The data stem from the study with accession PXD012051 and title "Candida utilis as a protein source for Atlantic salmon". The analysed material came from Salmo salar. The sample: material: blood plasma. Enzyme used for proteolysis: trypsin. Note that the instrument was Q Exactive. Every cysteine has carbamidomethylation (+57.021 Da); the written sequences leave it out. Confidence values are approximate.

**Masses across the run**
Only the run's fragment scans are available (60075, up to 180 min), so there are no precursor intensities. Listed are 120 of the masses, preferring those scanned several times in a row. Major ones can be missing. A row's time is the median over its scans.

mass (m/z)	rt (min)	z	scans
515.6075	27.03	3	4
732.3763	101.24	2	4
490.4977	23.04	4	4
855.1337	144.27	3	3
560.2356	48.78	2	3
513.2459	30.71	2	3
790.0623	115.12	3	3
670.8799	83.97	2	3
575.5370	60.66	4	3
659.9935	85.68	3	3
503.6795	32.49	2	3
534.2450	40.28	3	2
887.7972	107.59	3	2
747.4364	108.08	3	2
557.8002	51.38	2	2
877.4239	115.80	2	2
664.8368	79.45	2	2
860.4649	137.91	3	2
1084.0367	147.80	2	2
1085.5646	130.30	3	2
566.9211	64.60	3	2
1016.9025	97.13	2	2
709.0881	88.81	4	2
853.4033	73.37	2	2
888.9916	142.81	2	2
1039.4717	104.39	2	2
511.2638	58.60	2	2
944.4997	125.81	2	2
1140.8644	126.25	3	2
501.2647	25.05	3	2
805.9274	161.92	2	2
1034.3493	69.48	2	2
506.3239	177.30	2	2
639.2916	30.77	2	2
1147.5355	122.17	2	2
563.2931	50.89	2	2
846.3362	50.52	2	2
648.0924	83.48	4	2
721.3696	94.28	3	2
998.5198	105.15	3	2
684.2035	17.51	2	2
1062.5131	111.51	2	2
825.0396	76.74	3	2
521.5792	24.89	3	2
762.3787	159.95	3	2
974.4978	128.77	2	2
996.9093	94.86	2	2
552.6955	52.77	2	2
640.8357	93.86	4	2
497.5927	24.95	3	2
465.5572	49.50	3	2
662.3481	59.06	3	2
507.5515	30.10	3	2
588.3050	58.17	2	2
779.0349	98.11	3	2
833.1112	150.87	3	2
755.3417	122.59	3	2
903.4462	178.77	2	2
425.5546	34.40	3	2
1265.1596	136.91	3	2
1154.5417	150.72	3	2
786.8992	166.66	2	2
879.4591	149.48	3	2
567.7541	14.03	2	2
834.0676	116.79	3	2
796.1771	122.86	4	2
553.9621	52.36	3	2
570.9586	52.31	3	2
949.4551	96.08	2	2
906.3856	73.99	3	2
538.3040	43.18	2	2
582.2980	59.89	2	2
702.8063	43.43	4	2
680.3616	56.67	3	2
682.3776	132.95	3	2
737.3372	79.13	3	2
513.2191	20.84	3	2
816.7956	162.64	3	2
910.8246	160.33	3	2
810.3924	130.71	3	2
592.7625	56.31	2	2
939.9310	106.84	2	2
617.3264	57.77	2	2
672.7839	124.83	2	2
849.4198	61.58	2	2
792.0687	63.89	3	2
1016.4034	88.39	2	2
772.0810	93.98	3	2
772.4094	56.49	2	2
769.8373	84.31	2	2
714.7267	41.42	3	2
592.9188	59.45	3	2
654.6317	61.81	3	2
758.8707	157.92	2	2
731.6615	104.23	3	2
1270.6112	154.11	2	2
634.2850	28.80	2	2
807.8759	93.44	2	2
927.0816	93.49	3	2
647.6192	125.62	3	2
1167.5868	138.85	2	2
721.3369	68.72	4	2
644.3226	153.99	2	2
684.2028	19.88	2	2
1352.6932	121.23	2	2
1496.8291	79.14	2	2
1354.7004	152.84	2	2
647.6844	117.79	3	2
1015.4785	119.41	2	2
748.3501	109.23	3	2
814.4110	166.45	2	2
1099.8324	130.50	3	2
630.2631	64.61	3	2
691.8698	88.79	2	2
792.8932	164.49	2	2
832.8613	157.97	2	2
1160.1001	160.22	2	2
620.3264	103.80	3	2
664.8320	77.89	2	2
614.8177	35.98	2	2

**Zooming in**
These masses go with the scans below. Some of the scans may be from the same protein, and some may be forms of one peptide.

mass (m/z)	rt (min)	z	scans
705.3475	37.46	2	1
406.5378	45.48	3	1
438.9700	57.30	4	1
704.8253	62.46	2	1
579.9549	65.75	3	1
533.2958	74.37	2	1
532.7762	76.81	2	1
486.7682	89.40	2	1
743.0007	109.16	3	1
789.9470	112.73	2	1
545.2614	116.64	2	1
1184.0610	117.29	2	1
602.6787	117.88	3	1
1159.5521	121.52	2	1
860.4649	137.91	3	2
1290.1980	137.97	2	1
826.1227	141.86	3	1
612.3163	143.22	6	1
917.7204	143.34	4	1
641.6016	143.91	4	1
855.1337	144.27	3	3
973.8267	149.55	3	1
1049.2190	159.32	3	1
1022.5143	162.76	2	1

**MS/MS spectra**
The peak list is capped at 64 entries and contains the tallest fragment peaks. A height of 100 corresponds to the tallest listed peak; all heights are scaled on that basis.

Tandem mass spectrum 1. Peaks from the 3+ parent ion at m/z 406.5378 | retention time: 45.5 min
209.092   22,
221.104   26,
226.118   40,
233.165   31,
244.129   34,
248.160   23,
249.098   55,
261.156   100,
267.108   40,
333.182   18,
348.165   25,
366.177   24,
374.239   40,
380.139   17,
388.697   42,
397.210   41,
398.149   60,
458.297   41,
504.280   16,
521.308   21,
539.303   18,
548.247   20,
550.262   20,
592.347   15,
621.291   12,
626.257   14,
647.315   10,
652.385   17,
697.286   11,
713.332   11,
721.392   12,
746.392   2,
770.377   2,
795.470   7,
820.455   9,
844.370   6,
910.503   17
Sequence: MEHVEAFINK [almost certain, 99%]
Source protein: Alpha-1-antitrypsin homolog (LOC106608112, A0A1S3SAE4)
Fragment assignments: 261.156: y2; 398.149: b3; 374.239: y3; 244.129: y2-NH3; 348.165: int EHV-H2O; 366.177: int EHV; 521.308: y4; 380.139: b3-H2O; 504.280: y4-NH3; 592.347: y5; 626.257: b5; 721.392: y6; 697.286: b6; 820.455: y7; 844.370: b7

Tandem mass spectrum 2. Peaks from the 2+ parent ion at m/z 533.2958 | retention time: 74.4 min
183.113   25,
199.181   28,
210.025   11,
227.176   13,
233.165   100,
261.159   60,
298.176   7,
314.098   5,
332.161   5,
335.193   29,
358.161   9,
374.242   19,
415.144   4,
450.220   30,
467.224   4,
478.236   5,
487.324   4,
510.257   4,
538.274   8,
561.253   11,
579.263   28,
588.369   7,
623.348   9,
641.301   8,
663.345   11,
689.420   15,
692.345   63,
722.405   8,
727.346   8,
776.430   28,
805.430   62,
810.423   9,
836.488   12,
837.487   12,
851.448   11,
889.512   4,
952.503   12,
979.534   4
Sequence: LFILEDSTK [almost certain, 99%]
Source protein: Alpha-1-antitrypsin homolog (LOC106608112, A0A1S3SAE4)
Fragment assignments: 233.165: a2; 692.345: y6; 805.430: y7; 261.159: b2; 450.220: y4; 335.193: y3; 199.181: int IL-CO; 579.263: y5; 374.242: b3; 227.176: int IL; 952.503: y8; 561.253: y5-H2O; 358.161: int LED; 487.324: b4

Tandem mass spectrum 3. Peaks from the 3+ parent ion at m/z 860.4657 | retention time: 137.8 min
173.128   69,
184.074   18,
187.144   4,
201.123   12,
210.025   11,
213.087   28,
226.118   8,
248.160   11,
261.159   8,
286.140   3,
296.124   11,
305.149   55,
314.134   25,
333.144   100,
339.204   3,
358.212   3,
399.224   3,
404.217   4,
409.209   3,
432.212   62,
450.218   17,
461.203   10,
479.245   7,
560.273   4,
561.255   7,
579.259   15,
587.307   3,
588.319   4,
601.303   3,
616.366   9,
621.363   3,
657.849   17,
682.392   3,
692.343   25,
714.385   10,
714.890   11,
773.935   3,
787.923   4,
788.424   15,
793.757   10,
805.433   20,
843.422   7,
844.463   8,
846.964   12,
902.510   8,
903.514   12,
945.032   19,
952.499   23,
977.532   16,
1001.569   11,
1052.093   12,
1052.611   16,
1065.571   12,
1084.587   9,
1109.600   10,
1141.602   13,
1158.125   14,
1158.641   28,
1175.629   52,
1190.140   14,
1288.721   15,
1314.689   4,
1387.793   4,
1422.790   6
Against scan 2, this peptide measures about 1513.80 Da heavier. The peaks in common include scan 2's y4, y5, y6, y7 and y8.
Sequence: SLPDTIM(ox)LNRPFLLFILEDSTK [almost certain, 98%]
Source protein: Alpha-1-antitrypsin homolog (LOC106608112, A0A1S3SAE4)
Fragment assignments: 173.128: a2; 432.212: y4-H2O; 314.134: int PDT; 692.343: y6; 952.499: y8; 805.433: y7; 450.218: y4; 579.259: y5; 1190.140: y20++; 1158.125: b20-NH3++; 1141.602: y19++; 201.123: b2; 846.964: y14++; 1065.571: y9; 903.514: y15++; 296.124: int PDT-H2O; 248.160: y2; 1109.600: y19-CH4SO++; 793.757: y20+++; 561.255: y5-H2O; 1422.790: y12; 358.212: int PFL

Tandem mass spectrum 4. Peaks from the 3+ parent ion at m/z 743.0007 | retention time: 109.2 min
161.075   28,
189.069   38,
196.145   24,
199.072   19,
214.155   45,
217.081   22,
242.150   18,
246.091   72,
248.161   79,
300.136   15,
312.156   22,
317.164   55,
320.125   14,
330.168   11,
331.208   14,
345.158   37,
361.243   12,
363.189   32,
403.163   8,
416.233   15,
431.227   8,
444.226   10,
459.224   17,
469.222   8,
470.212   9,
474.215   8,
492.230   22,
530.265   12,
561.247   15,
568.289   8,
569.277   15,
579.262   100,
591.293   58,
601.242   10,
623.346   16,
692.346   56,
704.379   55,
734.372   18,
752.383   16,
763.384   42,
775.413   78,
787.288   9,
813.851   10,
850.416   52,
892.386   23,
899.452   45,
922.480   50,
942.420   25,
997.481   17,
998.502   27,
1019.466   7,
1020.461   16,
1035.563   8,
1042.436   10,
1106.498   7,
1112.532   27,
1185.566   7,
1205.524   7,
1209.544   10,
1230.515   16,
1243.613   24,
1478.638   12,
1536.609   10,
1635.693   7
Sequence: GMGVVSAFGDTADFSAISEDTK + a sodium ion in place of a proton (+21.982 Da) (site open) [highly likely, 90%]
Source protein: Alpha-1-antitrypsin homolog (LOC106608112, A0A1S3SAE4)
Fragment assignments: 579.262: y5; 248.161: y2; 246.091: b3; 692.346: y6; 317.164: a4; 850.416: y8; 763.384: y7; 189.069: b2; 345.158: b4; 363.189: y3; 161.075: a2; 892.386: y17++; 492.230: y4; 312.156: int ISE-H2O; 217.081: int DT; 199.072: int DT-H2O; 997.481: y9; 1230.515: b13; 416.233: a5; 561.247: y5-H2O; 320.125: int FGD; 1478.638: y14; 330.168: int ISE; 444.226: b5; 474.215: y4-H2O; 1205.524: y11

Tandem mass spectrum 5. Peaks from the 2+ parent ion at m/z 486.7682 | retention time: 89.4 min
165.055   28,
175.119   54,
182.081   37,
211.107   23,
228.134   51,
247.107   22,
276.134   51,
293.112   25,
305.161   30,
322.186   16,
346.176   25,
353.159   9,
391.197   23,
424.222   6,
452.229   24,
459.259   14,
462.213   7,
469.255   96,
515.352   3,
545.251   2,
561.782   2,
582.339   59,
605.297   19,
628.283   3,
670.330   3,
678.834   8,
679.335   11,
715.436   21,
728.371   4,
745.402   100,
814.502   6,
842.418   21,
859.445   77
Sequence: INYIFFR [almost certain, 99%]
Source protein: Alpha-1-antitrypsin homolog (LOC106608112, A0A1S3SAE4)
Fragment assignments: 745.402: y5; 469.255: y3; 859.445: y6; 582.339: y4; 175.119: y1; 228.134: b2; 305.161: y2-NH3; 452.229: y3-NH3; 391.197: b3; 211.107: b2-NH3; 842.418: y6-NH3; 322.186: y2; 424.222: int YIF; 728.371: y5-NH3

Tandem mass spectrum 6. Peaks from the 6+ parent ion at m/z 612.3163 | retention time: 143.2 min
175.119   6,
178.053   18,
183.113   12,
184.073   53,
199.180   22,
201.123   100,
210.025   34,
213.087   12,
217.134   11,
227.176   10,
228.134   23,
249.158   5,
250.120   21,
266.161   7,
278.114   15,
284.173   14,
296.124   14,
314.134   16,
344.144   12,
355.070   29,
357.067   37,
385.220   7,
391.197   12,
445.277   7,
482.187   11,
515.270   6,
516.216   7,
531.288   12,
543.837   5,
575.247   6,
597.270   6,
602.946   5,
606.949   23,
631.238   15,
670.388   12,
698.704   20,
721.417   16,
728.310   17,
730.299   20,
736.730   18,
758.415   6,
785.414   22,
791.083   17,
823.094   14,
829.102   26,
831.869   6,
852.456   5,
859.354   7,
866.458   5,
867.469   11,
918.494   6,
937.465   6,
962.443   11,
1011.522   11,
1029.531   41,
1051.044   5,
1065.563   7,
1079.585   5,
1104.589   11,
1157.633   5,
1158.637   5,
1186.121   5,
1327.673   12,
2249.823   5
Sequence: DLDPDTAMVLINYIFFR(cit)GKWDKPFDATLTHK [less likely, 20%] / DLDPDTAMVLINYIFFRGKWDKPFDATLTHK at M+1 [less likely, 15%]
Deamidation and a 13C precursor both add about 1 Da.
Source protein: Alpha-1-antitrypsin homolog (LOC106608112, A0A1S3SAE4), if the peptide is right
Fragment assignments (best match): 201.123: a2; 1029.531: y9; 829.102: y20+++; 785.414: y7; 736.730: y18+++; 791.083: y19+++; 728.310: b7; 314.134: int PDT; 284.173: y2; 296.124: int PDT-H2O; 670.388: y6; 344.144: b3; 391.197: int INY; 1011.522: y9-H2O; 1104.589: y18++; 516.216: int PDTAM; 266.161: y2-H2O; 385.220: y3; 859.354: b8; 515.270: y9++; 1158.637: y10 iso1; 1186.121: y19++; 1157.633: y10

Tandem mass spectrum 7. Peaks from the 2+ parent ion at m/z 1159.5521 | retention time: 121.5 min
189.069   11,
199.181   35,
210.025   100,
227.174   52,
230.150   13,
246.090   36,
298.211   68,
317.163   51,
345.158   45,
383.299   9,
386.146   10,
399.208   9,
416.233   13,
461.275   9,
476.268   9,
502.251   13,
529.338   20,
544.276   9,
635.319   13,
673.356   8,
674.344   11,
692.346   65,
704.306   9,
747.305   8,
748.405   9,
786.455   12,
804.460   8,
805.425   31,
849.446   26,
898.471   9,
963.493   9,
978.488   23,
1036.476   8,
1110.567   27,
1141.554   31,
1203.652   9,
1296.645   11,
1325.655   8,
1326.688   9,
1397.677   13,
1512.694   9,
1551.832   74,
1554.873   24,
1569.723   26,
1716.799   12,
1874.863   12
Relative to scan 4, this peptide measures about 91.11 Da heavier. The peaks in common include that scan's b2, b3 and b4. Shifted by that mass: scan 4's y11 to 1296.645 (y12 here), y14 to 1569.723 (y15 here).
Sequence: GMGVVSAFGDTADFSAISEDTKL [almost certain, 99%]
Source protein: Alpha-1-antitrypsin homolog (LOC106608112, A0A1S3SAE4)
Fragment assignments: 692.346: y6; 317.163: a4; 345.158: b4; 246.090: b3; 805.425: y7; 1110.567: y10; 1569.723: y15; 1397.677: y13; 1716.799: y16; 1874.863: y18; 1296.645: y12; 674.344: y6-H2O; 189.069: b2; 476.268: y4; 1512.694: y14; 963.493: y9

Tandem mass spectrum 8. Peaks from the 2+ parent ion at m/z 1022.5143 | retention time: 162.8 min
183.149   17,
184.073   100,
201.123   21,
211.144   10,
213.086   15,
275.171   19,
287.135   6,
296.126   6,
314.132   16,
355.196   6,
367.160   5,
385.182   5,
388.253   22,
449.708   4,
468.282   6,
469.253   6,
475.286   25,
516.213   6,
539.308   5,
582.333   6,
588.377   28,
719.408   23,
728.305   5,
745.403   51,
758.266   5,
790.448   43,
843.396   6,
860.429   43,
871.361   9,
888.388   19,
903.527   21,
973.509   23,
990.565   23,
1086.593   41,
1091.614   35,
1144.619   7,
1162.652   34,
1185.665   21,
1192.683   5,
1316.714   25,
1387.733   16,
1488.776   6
Relative to scan 5, the neutral mass is about 1071.49 Da heavier. Shared peaks include that scan's y3, y4 and y5.
Sequence: DLDPDTAMVLIN(deam)YIFFR [almost certain, 99%]
Source protein: Alpha-1-antitrypsin homolog (LOC106608112, A0A1S3SAE4)
Fragment assignments: 745.403: y5; 860.429: y6; 1086.593: y8; 1316.714: y10; 973.509: y7; 1185.665: y9; 201.123: a2; 1387.733: y11; 314.132: int PDT; 469.253: y3; 843.396: y6-NH3; 516.213: int PDTAM; 1488.776: y12; 582.333: y4; 728.305: b7

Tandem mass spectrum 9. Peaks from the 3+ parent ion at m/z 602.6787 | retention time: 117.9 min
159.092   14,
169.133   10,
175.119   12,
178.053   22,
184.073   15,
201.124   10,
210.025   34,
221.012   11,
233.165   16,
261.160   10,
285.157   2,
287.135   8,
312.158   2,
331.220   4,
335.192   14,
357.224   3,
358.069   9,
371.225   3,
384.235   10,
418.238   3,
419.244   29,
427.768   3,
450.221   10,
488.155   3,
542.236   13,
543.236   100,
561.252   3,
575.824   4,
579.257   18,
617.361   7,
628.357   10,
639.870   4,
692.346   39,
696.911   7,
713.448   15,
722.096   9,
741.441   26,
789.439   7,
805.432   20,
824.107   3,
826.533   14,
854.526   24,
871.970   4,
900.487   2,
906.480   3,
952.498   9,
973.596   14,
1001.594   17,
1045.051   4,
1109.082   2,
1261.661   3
Relative to scan 2, this peptide measures about 740.44 Da heavier. Shared peaks include scan 2's y3, y4, y5, y6, y7 and y8. Moved by the same mass: scan 2's b2 to 1001.594 (b8 here).
Sequence: LNRPFLLFILEDSTK [almost certain, 99%]
Source protein: Alpha-1-antitrypsin homolog (LOC106608112, A0A1S3SAE4)
Fragment assignments: 692.346: y6; 741.441: b6; 854.526: b7; 805.432: y7; 579.257: y5; 1001.594: b8; 713.448: a6; 335.192: y3; 973.596: a8; 826.533: a7; 628.357: b5; 450.221: y4; 384.235: b3; 952.498: y8; 371.225: b6++; 561.252: y5-H2O; 427.768: b7++

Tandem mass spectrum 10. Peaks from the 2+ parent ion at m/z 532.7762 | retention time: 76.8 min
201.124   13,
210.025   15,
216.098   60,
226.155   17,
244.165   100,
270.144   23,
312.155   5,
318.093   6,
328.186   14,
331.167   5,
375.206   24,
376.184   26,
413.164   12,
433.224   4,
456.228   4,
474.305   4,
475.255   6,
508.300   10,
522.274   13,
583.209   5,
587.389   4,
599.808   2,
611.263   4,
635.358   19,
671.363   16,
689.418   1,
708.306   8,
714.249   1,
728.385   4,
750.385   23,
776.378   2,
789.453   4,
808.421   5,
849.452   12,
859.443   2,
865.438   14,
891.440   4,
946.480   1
Sequence: TNVDIFMPK [almost certain, 99%]
Source protein: Alpha-1-antitrypsin homolog (LOC106608112, A0A1S3SAE4)
Fragment assignments: 244.165: y2; 216.098: b2; 376.184: int DIF; 375.206: y3; 750.385: y6; 635.358: y5; 226.155: y2-H2O; 328.186: int VDI; 522.274: y4; 849.452: y7; 413.164: b4-NH3; 475.255: int VDIF

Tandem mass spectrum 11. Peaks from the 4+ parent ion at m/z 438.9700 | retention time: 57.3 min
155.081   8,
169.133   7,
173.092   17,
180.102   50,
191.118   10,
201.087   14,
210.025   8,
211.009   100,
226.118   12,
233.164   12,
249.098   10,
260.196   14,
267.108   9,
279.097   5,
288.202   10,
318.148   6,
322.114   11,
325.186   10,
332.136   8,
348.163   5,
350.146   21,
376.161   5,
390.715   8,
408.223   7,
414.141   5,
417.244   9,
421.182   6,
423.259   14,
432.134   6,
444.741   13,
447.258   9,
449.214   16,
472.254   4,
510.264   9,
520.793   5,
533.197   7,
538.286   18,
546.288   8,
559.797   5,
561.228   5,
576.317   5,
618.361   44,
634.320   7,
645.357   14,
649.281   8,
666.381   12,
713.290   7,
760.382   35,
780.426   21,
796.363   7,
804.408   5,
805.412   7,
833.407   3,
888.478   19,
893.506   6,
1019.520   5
Sequence: M(ox)EHVEAFINKDYLK [almost certain, 99%]
Source protein: Alpha-1-antitrypsin homolog (LOC106608112, A0A1S3SAE4)
Fragment assignments: 780.426: y6; 350.146: b3-CH4SO; 538.286: y4; 449.214: b4-CH4SO; 423.259: y3; 260.196: y2; 666.381: y5; 447.258: y7++; 390.715: y6++; 796.363: b7-CH4SO; 713.290: b6; 893.506: y7; 520.793: y8++; 414.141: b3

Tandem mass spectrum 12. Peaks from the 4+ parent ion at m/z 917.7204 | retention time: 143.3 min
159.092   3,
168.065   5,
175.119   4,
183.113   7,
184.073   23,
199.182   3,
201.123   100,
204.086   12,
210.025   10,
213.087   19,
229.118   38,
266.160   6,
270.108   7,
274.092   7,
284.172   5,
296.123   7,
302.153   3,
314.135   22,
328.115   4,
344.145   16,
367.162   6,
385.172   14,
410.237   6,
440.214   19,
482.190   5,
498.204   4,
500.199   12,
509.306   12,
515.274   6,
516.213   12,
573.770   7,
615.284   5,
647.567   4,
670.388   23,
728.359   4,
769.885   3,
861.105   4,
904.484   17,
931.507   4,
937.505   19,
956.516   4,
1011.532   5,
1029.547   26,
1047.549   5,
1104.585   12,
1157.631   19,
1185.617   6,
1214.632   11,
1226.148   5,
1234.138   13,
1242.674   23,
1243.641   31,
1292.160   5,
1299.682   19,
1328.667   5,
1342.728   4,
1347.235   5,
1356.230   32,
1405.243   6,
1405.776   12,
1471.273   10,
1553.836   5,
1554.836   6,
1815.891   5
Sequence: DLDPDTAMVLINYIFFRGKWDKPFDATLTHK [highly likely, 90%]
Source protein: Alpha-1-antitrypsin homolog (LOC106608112, A0A1S3SAE4)
Fragment assignments: 201.123: a2; 229.118: b2; 670.388: y6; 314.135: int PDT; 1157.631: y10; 344.145: b3; 385.172: int PDTA; 1234.138: y20-NH3++; 516.213: int PDTAM; 296.123: int PDT-H2O; 1185.617: y19++; 266.160: y2-H2O; 515.274: y9++; 284.172: y2; 615.284: int PDTAMV; 1047.549: y17++; 1011.532: y9-H2O; 328.115: int DPD; 159.092: W immonium; 302.153: int AMV

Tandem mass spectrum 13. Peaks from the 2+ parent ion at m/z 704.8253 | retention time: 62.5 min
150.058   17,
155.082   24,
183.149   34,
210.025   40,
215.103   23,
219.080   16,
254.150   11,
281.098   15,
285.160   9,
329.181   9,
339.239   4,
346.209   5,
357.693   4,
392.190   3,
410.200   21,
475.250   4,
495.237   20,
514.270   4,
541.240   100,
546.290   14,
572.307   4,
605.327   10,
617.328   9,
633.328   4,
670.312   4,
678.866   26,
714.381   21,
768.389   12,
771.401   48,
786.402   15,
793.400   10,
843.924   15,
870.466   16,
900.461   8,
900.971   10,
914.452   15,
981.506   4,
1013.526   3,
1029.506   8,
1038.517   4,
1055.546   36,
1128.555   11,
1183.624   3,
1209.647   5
Sequence: VDENTKVQVDMM [almost certain, 99%]
Source protein: Alpha-1-antitrypsin homolog (LOC106608112, A0A1S3SAE4)
Fragment assignments: 215.103: b2; 150.058: y1; 786.402: b7; 914.452: b8; 281.098: y2; 768.389: b7-H2O; 1128.555: b10; 1013.526: b9

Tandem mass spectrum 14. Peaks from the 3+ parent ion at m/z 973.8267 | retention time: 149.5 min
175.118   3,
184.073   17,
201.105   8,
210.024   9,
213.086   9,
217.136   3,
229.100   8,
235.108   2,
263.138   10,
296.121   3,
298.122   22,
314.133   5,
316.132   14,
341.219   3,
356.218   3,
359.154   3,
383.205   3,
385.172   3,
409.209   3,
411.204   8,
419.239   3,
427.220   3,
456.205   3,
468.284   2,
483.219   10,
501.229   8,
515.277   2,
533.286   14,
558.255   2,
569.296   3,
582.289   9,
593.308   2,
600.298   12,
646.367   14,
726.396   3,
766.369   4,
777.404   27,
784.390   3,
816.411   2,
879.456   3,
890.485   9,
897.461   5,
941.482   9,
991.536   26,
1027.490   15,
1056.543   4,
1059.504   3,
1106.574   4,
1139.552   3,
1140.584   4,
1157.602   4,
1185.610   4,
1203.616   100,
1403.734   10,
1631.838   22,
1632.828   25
Sequence: GTEAAAVTTIEIMPMSLPDTIMLNRPF [almost certain, 99%]
Source protein: Alpha-1-antitrypsin homolog (LOC106608112, A0A1S3SAE4)
Fragment assignments: 1203.616: y10; 777.404: y6; 991.536: y8; 1632.828: y14 iso1; 298.122: int PMS-H2O; 1631.838: y14; 533.286: y4; 316.132: int PMS; 646.367: y5; 600.298: b7; 483.219: b6-H2O; 1403.734: y12; 263.138: y2; 890.485: y7; 582.289: b7-H2O; 213.086: int PD; 229.100: int MP; 201.105: int MP-CO; 501.229: b6; 314.133: int PDT; 897.461: b10-H2O; 1106.574: y9; 1185.610: y10-H2O; 1157.602: b12; 296.121: int PDT-H2O; 784.390: b9-H2O; 356.218: int IEI; 427.220: int LPDT; 419.239: y3; 359.154: b4; 593.308: y10-H2O++; 816.411: y14++; 558.255: int PDTIM; 515.277: int MLNR

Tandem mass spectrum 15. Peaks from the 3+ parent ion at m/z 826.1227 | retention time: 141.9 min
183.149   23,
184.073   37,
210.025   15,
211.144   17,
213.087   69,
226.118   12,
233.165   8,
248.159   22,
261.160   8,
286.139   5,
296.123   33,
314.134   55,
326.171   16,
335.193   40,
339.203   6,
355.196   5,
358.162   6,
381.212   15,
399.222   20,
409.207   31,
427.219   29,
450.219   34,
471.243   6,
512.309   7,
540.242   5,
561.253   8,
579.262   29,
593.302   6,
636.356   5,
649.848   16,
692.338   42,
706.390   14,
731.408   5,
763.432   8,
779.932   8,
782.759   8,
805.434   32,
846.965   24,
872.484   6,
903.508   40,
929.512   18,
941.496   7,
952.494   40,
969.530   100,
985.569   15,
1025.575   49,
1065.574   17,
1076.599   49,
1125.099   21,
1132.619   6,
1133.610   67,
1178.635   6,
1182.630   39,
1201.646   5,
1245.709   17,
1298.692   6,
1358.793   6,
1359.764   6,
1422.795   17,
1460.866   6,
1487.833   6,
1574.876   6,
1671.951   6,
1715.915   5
Compared with scan 9, the neutral mass is about 670.33 Da heavier. The peaks in common include that scan's y3, y4, y5, y6, y7 and y8. Moved by the same mass, divided by the ion's charge: scan 9's b5 to 1298.692 (b11 here), b6++ to 706.390 (b12++ here), b8 to 1671.951 (b14 here).
Sequence: LPDTIMLNRPFLLFILEDSTK [almost certain, 99%]
Source protein: Alpha-1-antitrypsin homolog (LOC106608112, A0A1S3SAE4)
Fragment assignments: 213.087: int PD; 1133.610: y19++; 314.134: int PDT; 1025.575: y17++; 692.338: y6; 952.494: y8; 903.508: y15++; 335.193: y3; 450.219: y4; 296.123: int PDT-H2O; 805.434: y7; 409.207: b4-H2O; 427.219: b4; 579.262: y5; 846.965: y14++; 183.149: a2; 248.159: y2; 1125.099: y19-NH3++; 399.222: a4; 1065.574: y9; 211.144: b2; 1422.795: y12; 649.848: b11++; 326.171: b3; 706.390: b12++; 261.160: int FL; 233.165: int FL-CO; 561.253: y5-H2O; 1671.951: b14; 358.162: int LED; 1298.692: b11; 471.243: int ILED

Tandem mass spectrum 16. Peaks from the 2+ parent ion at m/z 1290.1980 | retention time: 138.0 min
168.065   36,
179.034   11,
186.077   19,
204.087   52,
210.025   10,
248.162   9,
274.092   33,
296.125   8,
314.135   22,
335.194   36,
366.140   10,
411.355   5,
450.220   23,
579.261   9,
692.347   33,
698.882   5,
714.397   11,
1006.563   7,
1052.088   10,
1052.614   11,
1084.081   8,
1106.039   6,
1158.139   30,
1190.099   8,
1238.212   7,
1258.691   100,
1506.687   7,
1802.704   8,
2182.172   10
The same neutral mass as scan 3, in a different charge state and at about the same time. The peaks in common include that scan's y2, y4, y5 and y6.
Sequence: SLPDTIM(ox)LNRPFLLFILEDSTK [highly likely, 85%]
Source protein: Alpha-1-antitrypsin homolog (LOC106608112, A0A1S3SAE4)
Fragment assignments: 335.194: y3; 692.347: y6; 450.220: y4; 314.135: int PDT; 248.162: y2; 579.261: y5; 296.125: int PDT-H2O; 1084.081: y18++

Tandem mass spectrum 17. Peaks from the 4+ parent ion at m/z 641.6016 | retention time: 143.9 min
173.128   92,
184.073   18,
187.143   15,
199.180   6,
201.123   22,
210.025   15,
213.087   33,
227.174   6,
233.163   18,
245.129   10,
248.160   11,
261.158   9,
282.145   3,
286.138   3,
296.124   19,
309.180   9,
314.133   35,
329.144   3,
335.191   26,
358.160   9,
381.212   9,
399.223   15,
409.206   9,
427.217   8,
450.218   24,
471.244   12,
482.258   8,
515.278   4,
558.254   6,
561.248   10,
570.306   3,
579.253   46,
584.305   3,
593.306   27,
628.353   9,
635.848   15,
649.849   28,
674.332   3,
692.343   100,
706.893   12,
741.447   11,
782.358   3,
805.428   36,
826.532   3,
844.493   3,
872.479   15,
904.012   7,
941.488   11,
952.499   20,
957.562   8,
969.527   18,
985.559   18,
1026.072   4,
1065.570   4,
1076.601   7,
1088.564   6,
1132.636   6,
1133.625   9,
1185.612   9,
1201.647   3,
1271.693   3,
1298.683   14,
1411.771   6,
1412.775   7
Against scan 3, the neutral mass is about 16.00 Da lighter. The peaks in common include that scan's b2, y2, y4, y5, y6, y7, y8 and y9.
Sequence: SLPDTIMLNRPFLLFILEDSTK [highly likely, 90%]
Source protein: Alpha-1-antitrypsin homolog (LOC106608112, A0A1S3SAE4)
Fragment assignments: 692.343: y6; 173.128: a2; 579.253: y5; 805.428: y7; 314.133: int PDT; 213.087: int PD; 335.191: y3; 450.218: y4; 201.123: b2; 952.499: y8; 296.124: int PDT-H2O; 233.163: int FL-CO; 471.244: int ILED; 248.160: y2; 561.248: y5-H2O; 245.129: int IM; 261.158: int FL; 358.160: int LED; 427.217: int LPDT; 227.174: int LL; 199.180: int LL-CO; 558.254: int PDTIM; 1065.570: y9; 515.278: int MLNR; 674.332: y6-H2O

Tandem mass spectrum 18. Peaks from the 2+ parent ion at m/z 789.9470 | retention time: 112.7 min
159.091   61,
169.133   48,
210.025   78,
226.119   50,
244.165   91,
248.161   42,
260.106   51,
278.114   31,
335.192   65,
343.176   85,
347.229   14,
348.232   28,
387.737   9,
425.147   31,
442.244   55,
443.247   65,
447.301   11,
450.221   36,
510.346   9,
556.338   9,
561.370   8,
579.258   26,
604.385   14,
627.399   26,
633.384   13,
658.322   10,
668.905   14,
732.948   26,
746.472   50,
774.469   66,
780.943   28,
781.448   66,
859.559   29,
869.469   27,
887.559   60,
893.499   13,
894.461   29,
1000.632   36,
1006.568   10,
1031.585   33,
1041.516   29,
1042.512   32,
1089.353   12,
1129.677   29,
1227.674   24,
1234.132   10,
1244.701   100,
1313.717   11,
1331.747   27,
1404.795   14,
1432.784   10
Relative to scan 9, this peptide measures about 227.13 Da lighter. The peaks in common include scan 9's y3, y4 and y5. Moved by the same mass: scan 9's b7 to 627.399 (b5 here), b8 to 774.469 (b6 here).
Sequence: RPFLLFILEDSTK [almost certain, 99%]
Source protein: Alpha-1-antitrypsin homolog (LOC106608112, A0A1S3SAE4)
Fragment assignments: 1244.701: b10; 774.469: b6; 335.192: y3; 887.559: b7; 746.472: a6; 248.161: y2; 450.221: y4; 1000.632: b8; 1129.677: b9; 859.559: a7; 780.943: precursor-H2O++; 1331.747: b11; 627.399: b5; 579.258: y5; 1227.674: b10-NH3; 1404.795: y12-H2O; 1313.717: b11-H2O; 1432.784: b12; 556.338: b9-H2O++; 387.737: b6++

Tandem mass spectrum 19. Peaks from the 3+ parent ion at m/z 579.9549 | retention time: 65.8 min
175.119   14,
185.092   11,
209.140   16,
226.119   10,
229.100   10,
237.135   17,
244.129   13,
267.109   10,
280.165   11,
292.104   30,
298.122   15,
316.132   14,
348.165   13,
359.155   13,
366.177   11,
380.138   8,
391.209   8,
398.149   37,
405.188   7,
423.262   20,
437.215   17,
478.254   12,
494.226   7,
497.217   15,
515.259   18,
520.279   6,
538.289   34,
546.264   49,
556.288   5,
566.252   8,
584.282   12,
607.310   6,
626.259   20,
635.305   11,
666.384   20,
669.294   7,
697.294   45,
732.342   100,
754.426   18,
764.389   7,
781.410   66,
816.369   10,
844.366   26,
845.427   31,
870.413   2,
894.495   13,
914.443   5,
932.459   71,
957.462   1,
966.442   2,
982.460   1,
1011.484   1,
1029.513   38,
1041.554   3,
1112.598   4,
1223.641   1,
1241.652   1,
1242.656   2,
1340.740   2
Against scan 11, the neutral mass is about 15.01 Da lighter. Recurring here: that scan's y3, y4 and y5.
Sequence: MEHVEAFIN(deam)KDYLK [almost certain, 99%]
Source protein: Alpha-1-antitrypsin homolog (LOC106608112, A0A1S3SAE4)
Fragment assignments: 781.410: y6; 697.294: b6; 398.149: b3; 538.289: y4; 844.366: b7; 423.262: y3; 626.259: b5; 666.384: y5; 437.215: int HVEA; 497.217: b4; 894.495: y7; 348.165: int EHV-H2O; 359.155: int N(deam)KD; 366.177: int EHV; 816.369: a7; 380.138: b3-H2O; 391.209: y6++; 764.389: y6-NH3; 520.279: y4-H2O; 1112.598: y9; 1041.554: y8; 1242.656: y10 iso1; 957.462: b8; 1241.652: y10; 1223.641: y10-H2O

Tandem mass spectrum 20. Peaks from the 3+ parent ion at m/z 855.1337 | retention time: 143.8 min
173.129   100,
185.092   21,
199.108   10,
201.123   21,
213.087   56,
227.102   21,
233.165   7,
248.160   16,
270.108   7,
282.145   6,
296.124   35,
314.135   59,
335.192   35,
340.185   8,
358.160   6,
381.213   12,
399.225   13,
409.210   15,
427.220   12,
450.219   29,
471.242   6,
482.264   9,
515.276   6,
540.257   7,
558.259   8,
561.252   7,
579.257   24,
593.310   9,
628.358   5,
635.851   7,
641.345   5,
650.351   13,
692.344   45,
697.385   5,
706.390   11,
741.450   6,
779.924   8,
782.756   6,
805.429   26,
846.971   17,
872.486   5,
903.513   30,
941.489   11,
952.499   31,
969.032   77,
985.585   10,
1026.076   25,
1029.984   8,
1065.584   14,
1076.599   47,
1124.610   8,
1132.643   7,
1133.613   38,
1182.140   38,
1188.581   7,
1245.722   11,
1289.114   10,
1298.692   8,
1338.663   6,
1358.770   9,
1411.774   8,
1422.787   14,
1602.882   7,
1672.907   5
Same neutral mass as scan 17, in a different charge state and at about the same time. The peaks in common include that scan's y2, y3, y4, y5, y6, y7, y8 and y9.
Sequence: SLPDTIMLNRPFLLFILEDSTK [almost certain, 98%]
Source protein: Alpha-1-antitrypsin homolog (LOC106608112, A0A1S3SAE4)
Fragment assignments: 173.129: a2; 969.032: y16++; 314.135: int PDT; 213.087: int PD; 692.344: y6; 1182.140: y20++; 1133.613: y19++; 335.192: y3; 296.124: int PDT-H2O; 952.499: y8; 903.513: y15++; 450.219: y4; 805.429: y7; 579.257: y5; 201.123: b2; 185.092: int PD-CO; 846.971: y14++; 248.160: y2; 1065.584: y9; 1422.787: y12; 427.220: int LPDT; 1124.610: y19-H2O++; 558.259: int PDTIM; 561.252: y5-H2O; 515.276: int MLNR; 358.160: int LED; 471.242: int ILED

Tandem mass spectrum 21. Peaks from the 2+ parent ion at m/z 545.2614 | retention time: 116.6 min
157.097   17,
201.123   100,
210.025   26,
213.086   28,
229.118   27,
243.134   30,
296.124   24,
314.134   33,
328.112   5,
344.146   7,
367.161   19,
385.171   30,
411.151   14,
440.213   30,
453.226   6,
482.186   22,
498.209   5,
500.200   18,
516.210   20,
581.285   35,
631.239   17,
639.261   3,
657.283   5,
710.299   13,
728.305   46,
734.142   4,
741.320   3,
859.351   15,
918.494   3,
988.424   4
Sequence: DLDPDTAMVL [almost certain, 99%]
Source protein: Alpha-1-antitrypsin homolog (LOC106608112, A0A1S3SAE4)
Fragment assignments: 201.123: a2; 728.305: b7; 314.134: int PDT; 385.171: int PDTA; 229.118: b2; 296.124: int PDT-H2O; 516.210: int PDTAM; 859.351: b8; 710.299: b7-H2O; 344.146: b3; 328.112: int DPD; 657.283: b6; 639.261: b6-H2O

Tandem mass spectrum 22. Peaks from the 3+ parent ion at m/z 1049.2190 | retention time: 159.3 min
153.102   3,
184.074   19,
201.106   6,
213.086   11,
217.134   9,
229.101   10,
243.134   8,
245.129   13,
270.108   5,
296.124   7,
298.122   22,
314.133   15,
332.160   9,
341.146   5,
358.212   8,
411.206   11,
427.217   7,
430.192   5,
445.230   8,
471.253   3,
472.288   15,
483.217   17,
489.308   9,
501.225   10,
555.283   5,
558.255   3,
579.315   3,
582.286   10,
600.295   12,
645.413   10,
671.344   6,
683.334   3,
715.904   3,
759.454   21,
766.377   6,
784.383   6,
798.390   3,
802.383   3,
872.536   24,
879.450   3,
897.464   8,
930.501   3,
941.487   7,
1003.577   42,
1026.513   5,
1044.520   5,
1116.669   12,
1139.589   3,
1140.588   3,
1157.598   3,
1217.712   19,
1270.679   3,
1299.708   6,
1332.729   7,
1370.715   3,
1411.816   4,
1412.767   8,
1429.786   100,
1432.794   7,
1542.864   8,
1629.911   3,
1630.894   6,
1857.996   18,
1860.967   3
Against scan 14, this peptide measures about 226.18 Da heavier. The peaks in common include that scan's b6, b7 and b12. Shifted by that mass: that scan's y2 to 489.308 (y4 here), y3 to 645.413 (y5 here), y4 to 759.454 (y6 here), y5 to 872.536 (y7 here), y6 to 1003.577 (y8 here).
Sequence: GTEAAAVTTIEIMPMSLPDTIMLNRPFLL [almost certain, 99%]
Source protein: Alpha-1-antitrypsin homolog (LOC106608112, A0A1S3SAE4)
Fragment assignments: 1429.786: y12; 1003.577: y8; 872.536: y7; 759.454: y6; 1217.712: y10; 1857.996: y16; 483.217: b6-H2O; 314.133: int PDT; 245.129: int PF; 600.295: b7; 1116.669: y9; 213.086: int PD; 645.413: y5; 582.286: b7-H2O; 501.225: b6; 229.101: int MP; 489.308: y4; 217.134: int PF-CO; 897.464: b10-H2O; 445.230: int TTIE; 358.212: int PFL; 243.134: int IE; 1542.864: y13; 1412.767: y12-NH3; 427.217: int LPDT; 1332.729: y11; 296.124: int PDT-H2O; 201.106: int MP-CO; 784.383: b9-H2O; 671.344: int PDTIML; 1044.520: b11; 1026.513: b11-H2O; 270.108: b3-H2O; 341.146: b4-H2O; 430.192: b5; 683.334: b8-H2O; 1629.911: y14; 1140.588: b12-H2O iso1; 802.383: b9; 1139.589: b12-H2O; 1157.598: b12

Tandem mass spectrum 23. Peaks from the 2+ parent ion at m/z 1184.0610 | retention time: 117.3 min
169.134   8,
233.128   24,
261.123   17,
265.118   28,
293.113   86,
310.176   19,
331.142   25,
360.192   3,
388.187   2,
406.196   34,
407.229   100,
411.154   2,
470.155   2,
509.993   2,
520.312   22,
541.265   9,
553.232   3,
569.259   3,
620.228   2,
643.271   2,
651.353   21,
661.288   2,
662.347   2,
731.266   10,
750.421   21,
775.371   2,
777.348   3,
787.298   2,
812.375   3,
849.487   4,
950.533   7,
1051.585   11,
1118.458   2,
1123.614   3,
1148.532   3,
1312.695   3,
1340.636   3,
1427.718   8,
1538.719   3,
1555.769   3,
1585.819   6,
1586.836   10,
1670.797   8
Sequence: YELYQDQDNFTTVVMLPYK [almost certain, 99%]
Source protein: Alpha-1-antitrypsin homolog (LOC106608112, A0A1S3SAE4)
Fragment assignments: 407.229: y3; 293.113: b2; 406.196: b3; 265.118: a2; 233.128: int PY-CO; 520.312: y4; 750.421: y6; 651.353: y5; 310.176: y2; 261.123: int PY; 1051.585: y9; 541.265: a4; 1427.718: y12; 1670.797: y14; 950.533: y8; 849.487: y7; 1312.695: y11; 1555.769: y13; 569.259: b4; 388.187: b3-H2O

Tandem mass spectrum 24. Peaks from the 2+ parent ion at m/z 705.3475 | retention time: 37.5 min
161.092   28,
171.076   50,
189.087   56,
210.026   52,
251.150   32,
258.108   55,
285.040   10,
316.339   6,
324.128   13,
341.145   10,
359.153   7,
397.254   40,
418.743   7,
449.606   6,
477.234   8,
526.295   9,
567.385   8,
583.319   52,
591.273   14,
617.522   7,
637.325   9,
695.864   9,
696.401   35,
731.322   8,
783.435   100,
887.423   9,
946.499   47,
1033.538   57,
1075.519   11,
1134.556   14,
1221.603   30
Sequence: STSTSYSLGEHLK [almost certain, 99%]
Source protein: Alpha-1-antitrypsin homolog (LOC106608112, A0A1S3SAE4)
Fragment assignments: 783.435: y7; 1033.538: y9; 189.087: b2; 258.108: b3-H2O; 583.319: y5; 171.076: b2-H2O; 946.499: y8; 397.254: y3; 696.401: y6; 251.150: int HL; 1221.603: y11; 161.092: a2; 324.128: int GEH; 526.295: y4; 359.153: b4-H2O

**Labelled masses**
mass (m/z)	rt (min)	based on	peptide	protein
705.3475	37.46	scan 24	STSTSYSLGEHLK	Alpha-1-antitrypsin homolog (A0A1S3SAE4)
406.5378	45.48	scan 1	MEHVEAFINK	Alpha-1-antitrypsin homolog (A0A1S3SAE4)
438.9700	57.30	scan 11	M(ox)EHVEAFINKDYLK	Alpha-1-antitrypsin homolog (A0A1S3SAE4)
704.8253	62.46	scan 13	VDENTKVQVDMM	Alpha-1-antitrypsin homolog (A0A1S3SAE4)
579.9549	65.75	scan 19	MEHVEAFIN(deam)KDYLK	Alpha-1-antitrypsin homolog (A0A1S3SAE4)
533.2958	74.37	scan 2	LFILEDSTK	Alpha-1-antitrypsin homolog (A0A1S3SAE4)
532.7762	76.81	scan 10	TNVDIFMPK	Alpha-1-antitrypsin homolog (A0A1S3SAE4)
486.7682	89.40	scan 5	INYIFFR	Alpha-1-antitrypsin homolog (A0A1S3SAE4)
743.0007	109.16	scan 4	GMGVVSAFGDTADFSAISEDTK, carrying a sodium ion in place of a proton (+21.982 Da) at an undetermined site	Alpha-1-antitrypsin homolog (A0A1S3SAE4)
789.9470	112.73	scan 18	RPFLLFILEDSTK	Alpha-1-antitrypsin homolog (A0A1S3SAE4)
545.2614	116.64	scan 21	DLDPDTAMVL	Alpha-1-antitrypsin homolog (A0A1S3SAE4)
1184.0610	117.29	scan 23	YELYQDQDNFTTVVMLPYK	Alpha-1-antitrypsin homolog (A0A1S3SAE4)
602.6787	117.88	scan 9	LNRPFLLFILEDSTK	Alpha-1-antitrypsin homolog (A0A1S3SAE4)
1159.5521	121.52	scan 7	GMGVVSAFGDTADFSAISEDTKL	Alpha-1-antitrypsin homolog (A0A1S3SAE4)
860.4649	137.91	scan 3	SLPDTIM(ox)LNRPFLLFILEDSTK	Alpha-1-antitrypsin homolog (A0A1S3SAE4)
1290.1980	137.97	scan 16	SLPDTIM(ox)LNRPFLLFILEDSTK	Alpha-1-antitrypsin homolog (A0A1S3SAE4)
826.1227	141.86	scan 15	LPDTIMLNRPFLLFILEDSTK	Alpha-1-antitrypsin homolog (A0A1S3SAE4)
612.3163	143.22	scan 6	DLDPDTAMVLINYIFFR(cit)GKWDKPFDATLTHK (only a guess)	Alpha-1-antitrypsin homolog (A0A1S3SAE4), if the peptide is right
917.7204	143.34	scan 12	DLDPDTAMVLINYIFFRGKWDKPFDATLTHK	Alpha-1-antitrypsin homolog (A0A1S3SAE4)
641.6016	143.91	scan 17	SLPDTIMLNRPFLLFILEDSTK	Alpha-1-antitrypsin homolog (A0A1S3SAE4)
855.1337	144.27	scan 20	SLPDTIMLNRPFLLFILEDSTK	Alpha-1-antitrypsin homolog (A0A1S3SAE4)
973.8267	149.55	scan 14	GTEAAAVTTIEIMPMSLPDTIMLNRPF	Alpha-1-antitrypsin homolog (A0A1S3SAE4)
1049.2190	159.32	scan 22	GTEAAAVTTIEIMPMSLPDTIMLNRPFLL	Alpha-1-antitrypsin homolog (A0A1S3SAE4)
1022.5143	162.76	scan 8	DLDPDTAMVLIN(deam)YIFFR	Alpha-1-antitrypsin homolog (A0A1S3SAE4)

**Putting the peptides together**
- Scans 1, 2, 3, 4, 5, 7, 8, 9, 10, 11, 12, 13, 14, 15, 16, 17, 18, 19, 20, 21, 22, 23 and 24: 19 peptides of Alpha-1-antitrypsin homolog (LOC106608112, A0A1S3SAE4). These scans cover residues 207-237, 242-253, 259-277, 292-305, 314-322, 324-359 and 376-412 of its 426 residues. Scan 6 may belong here too.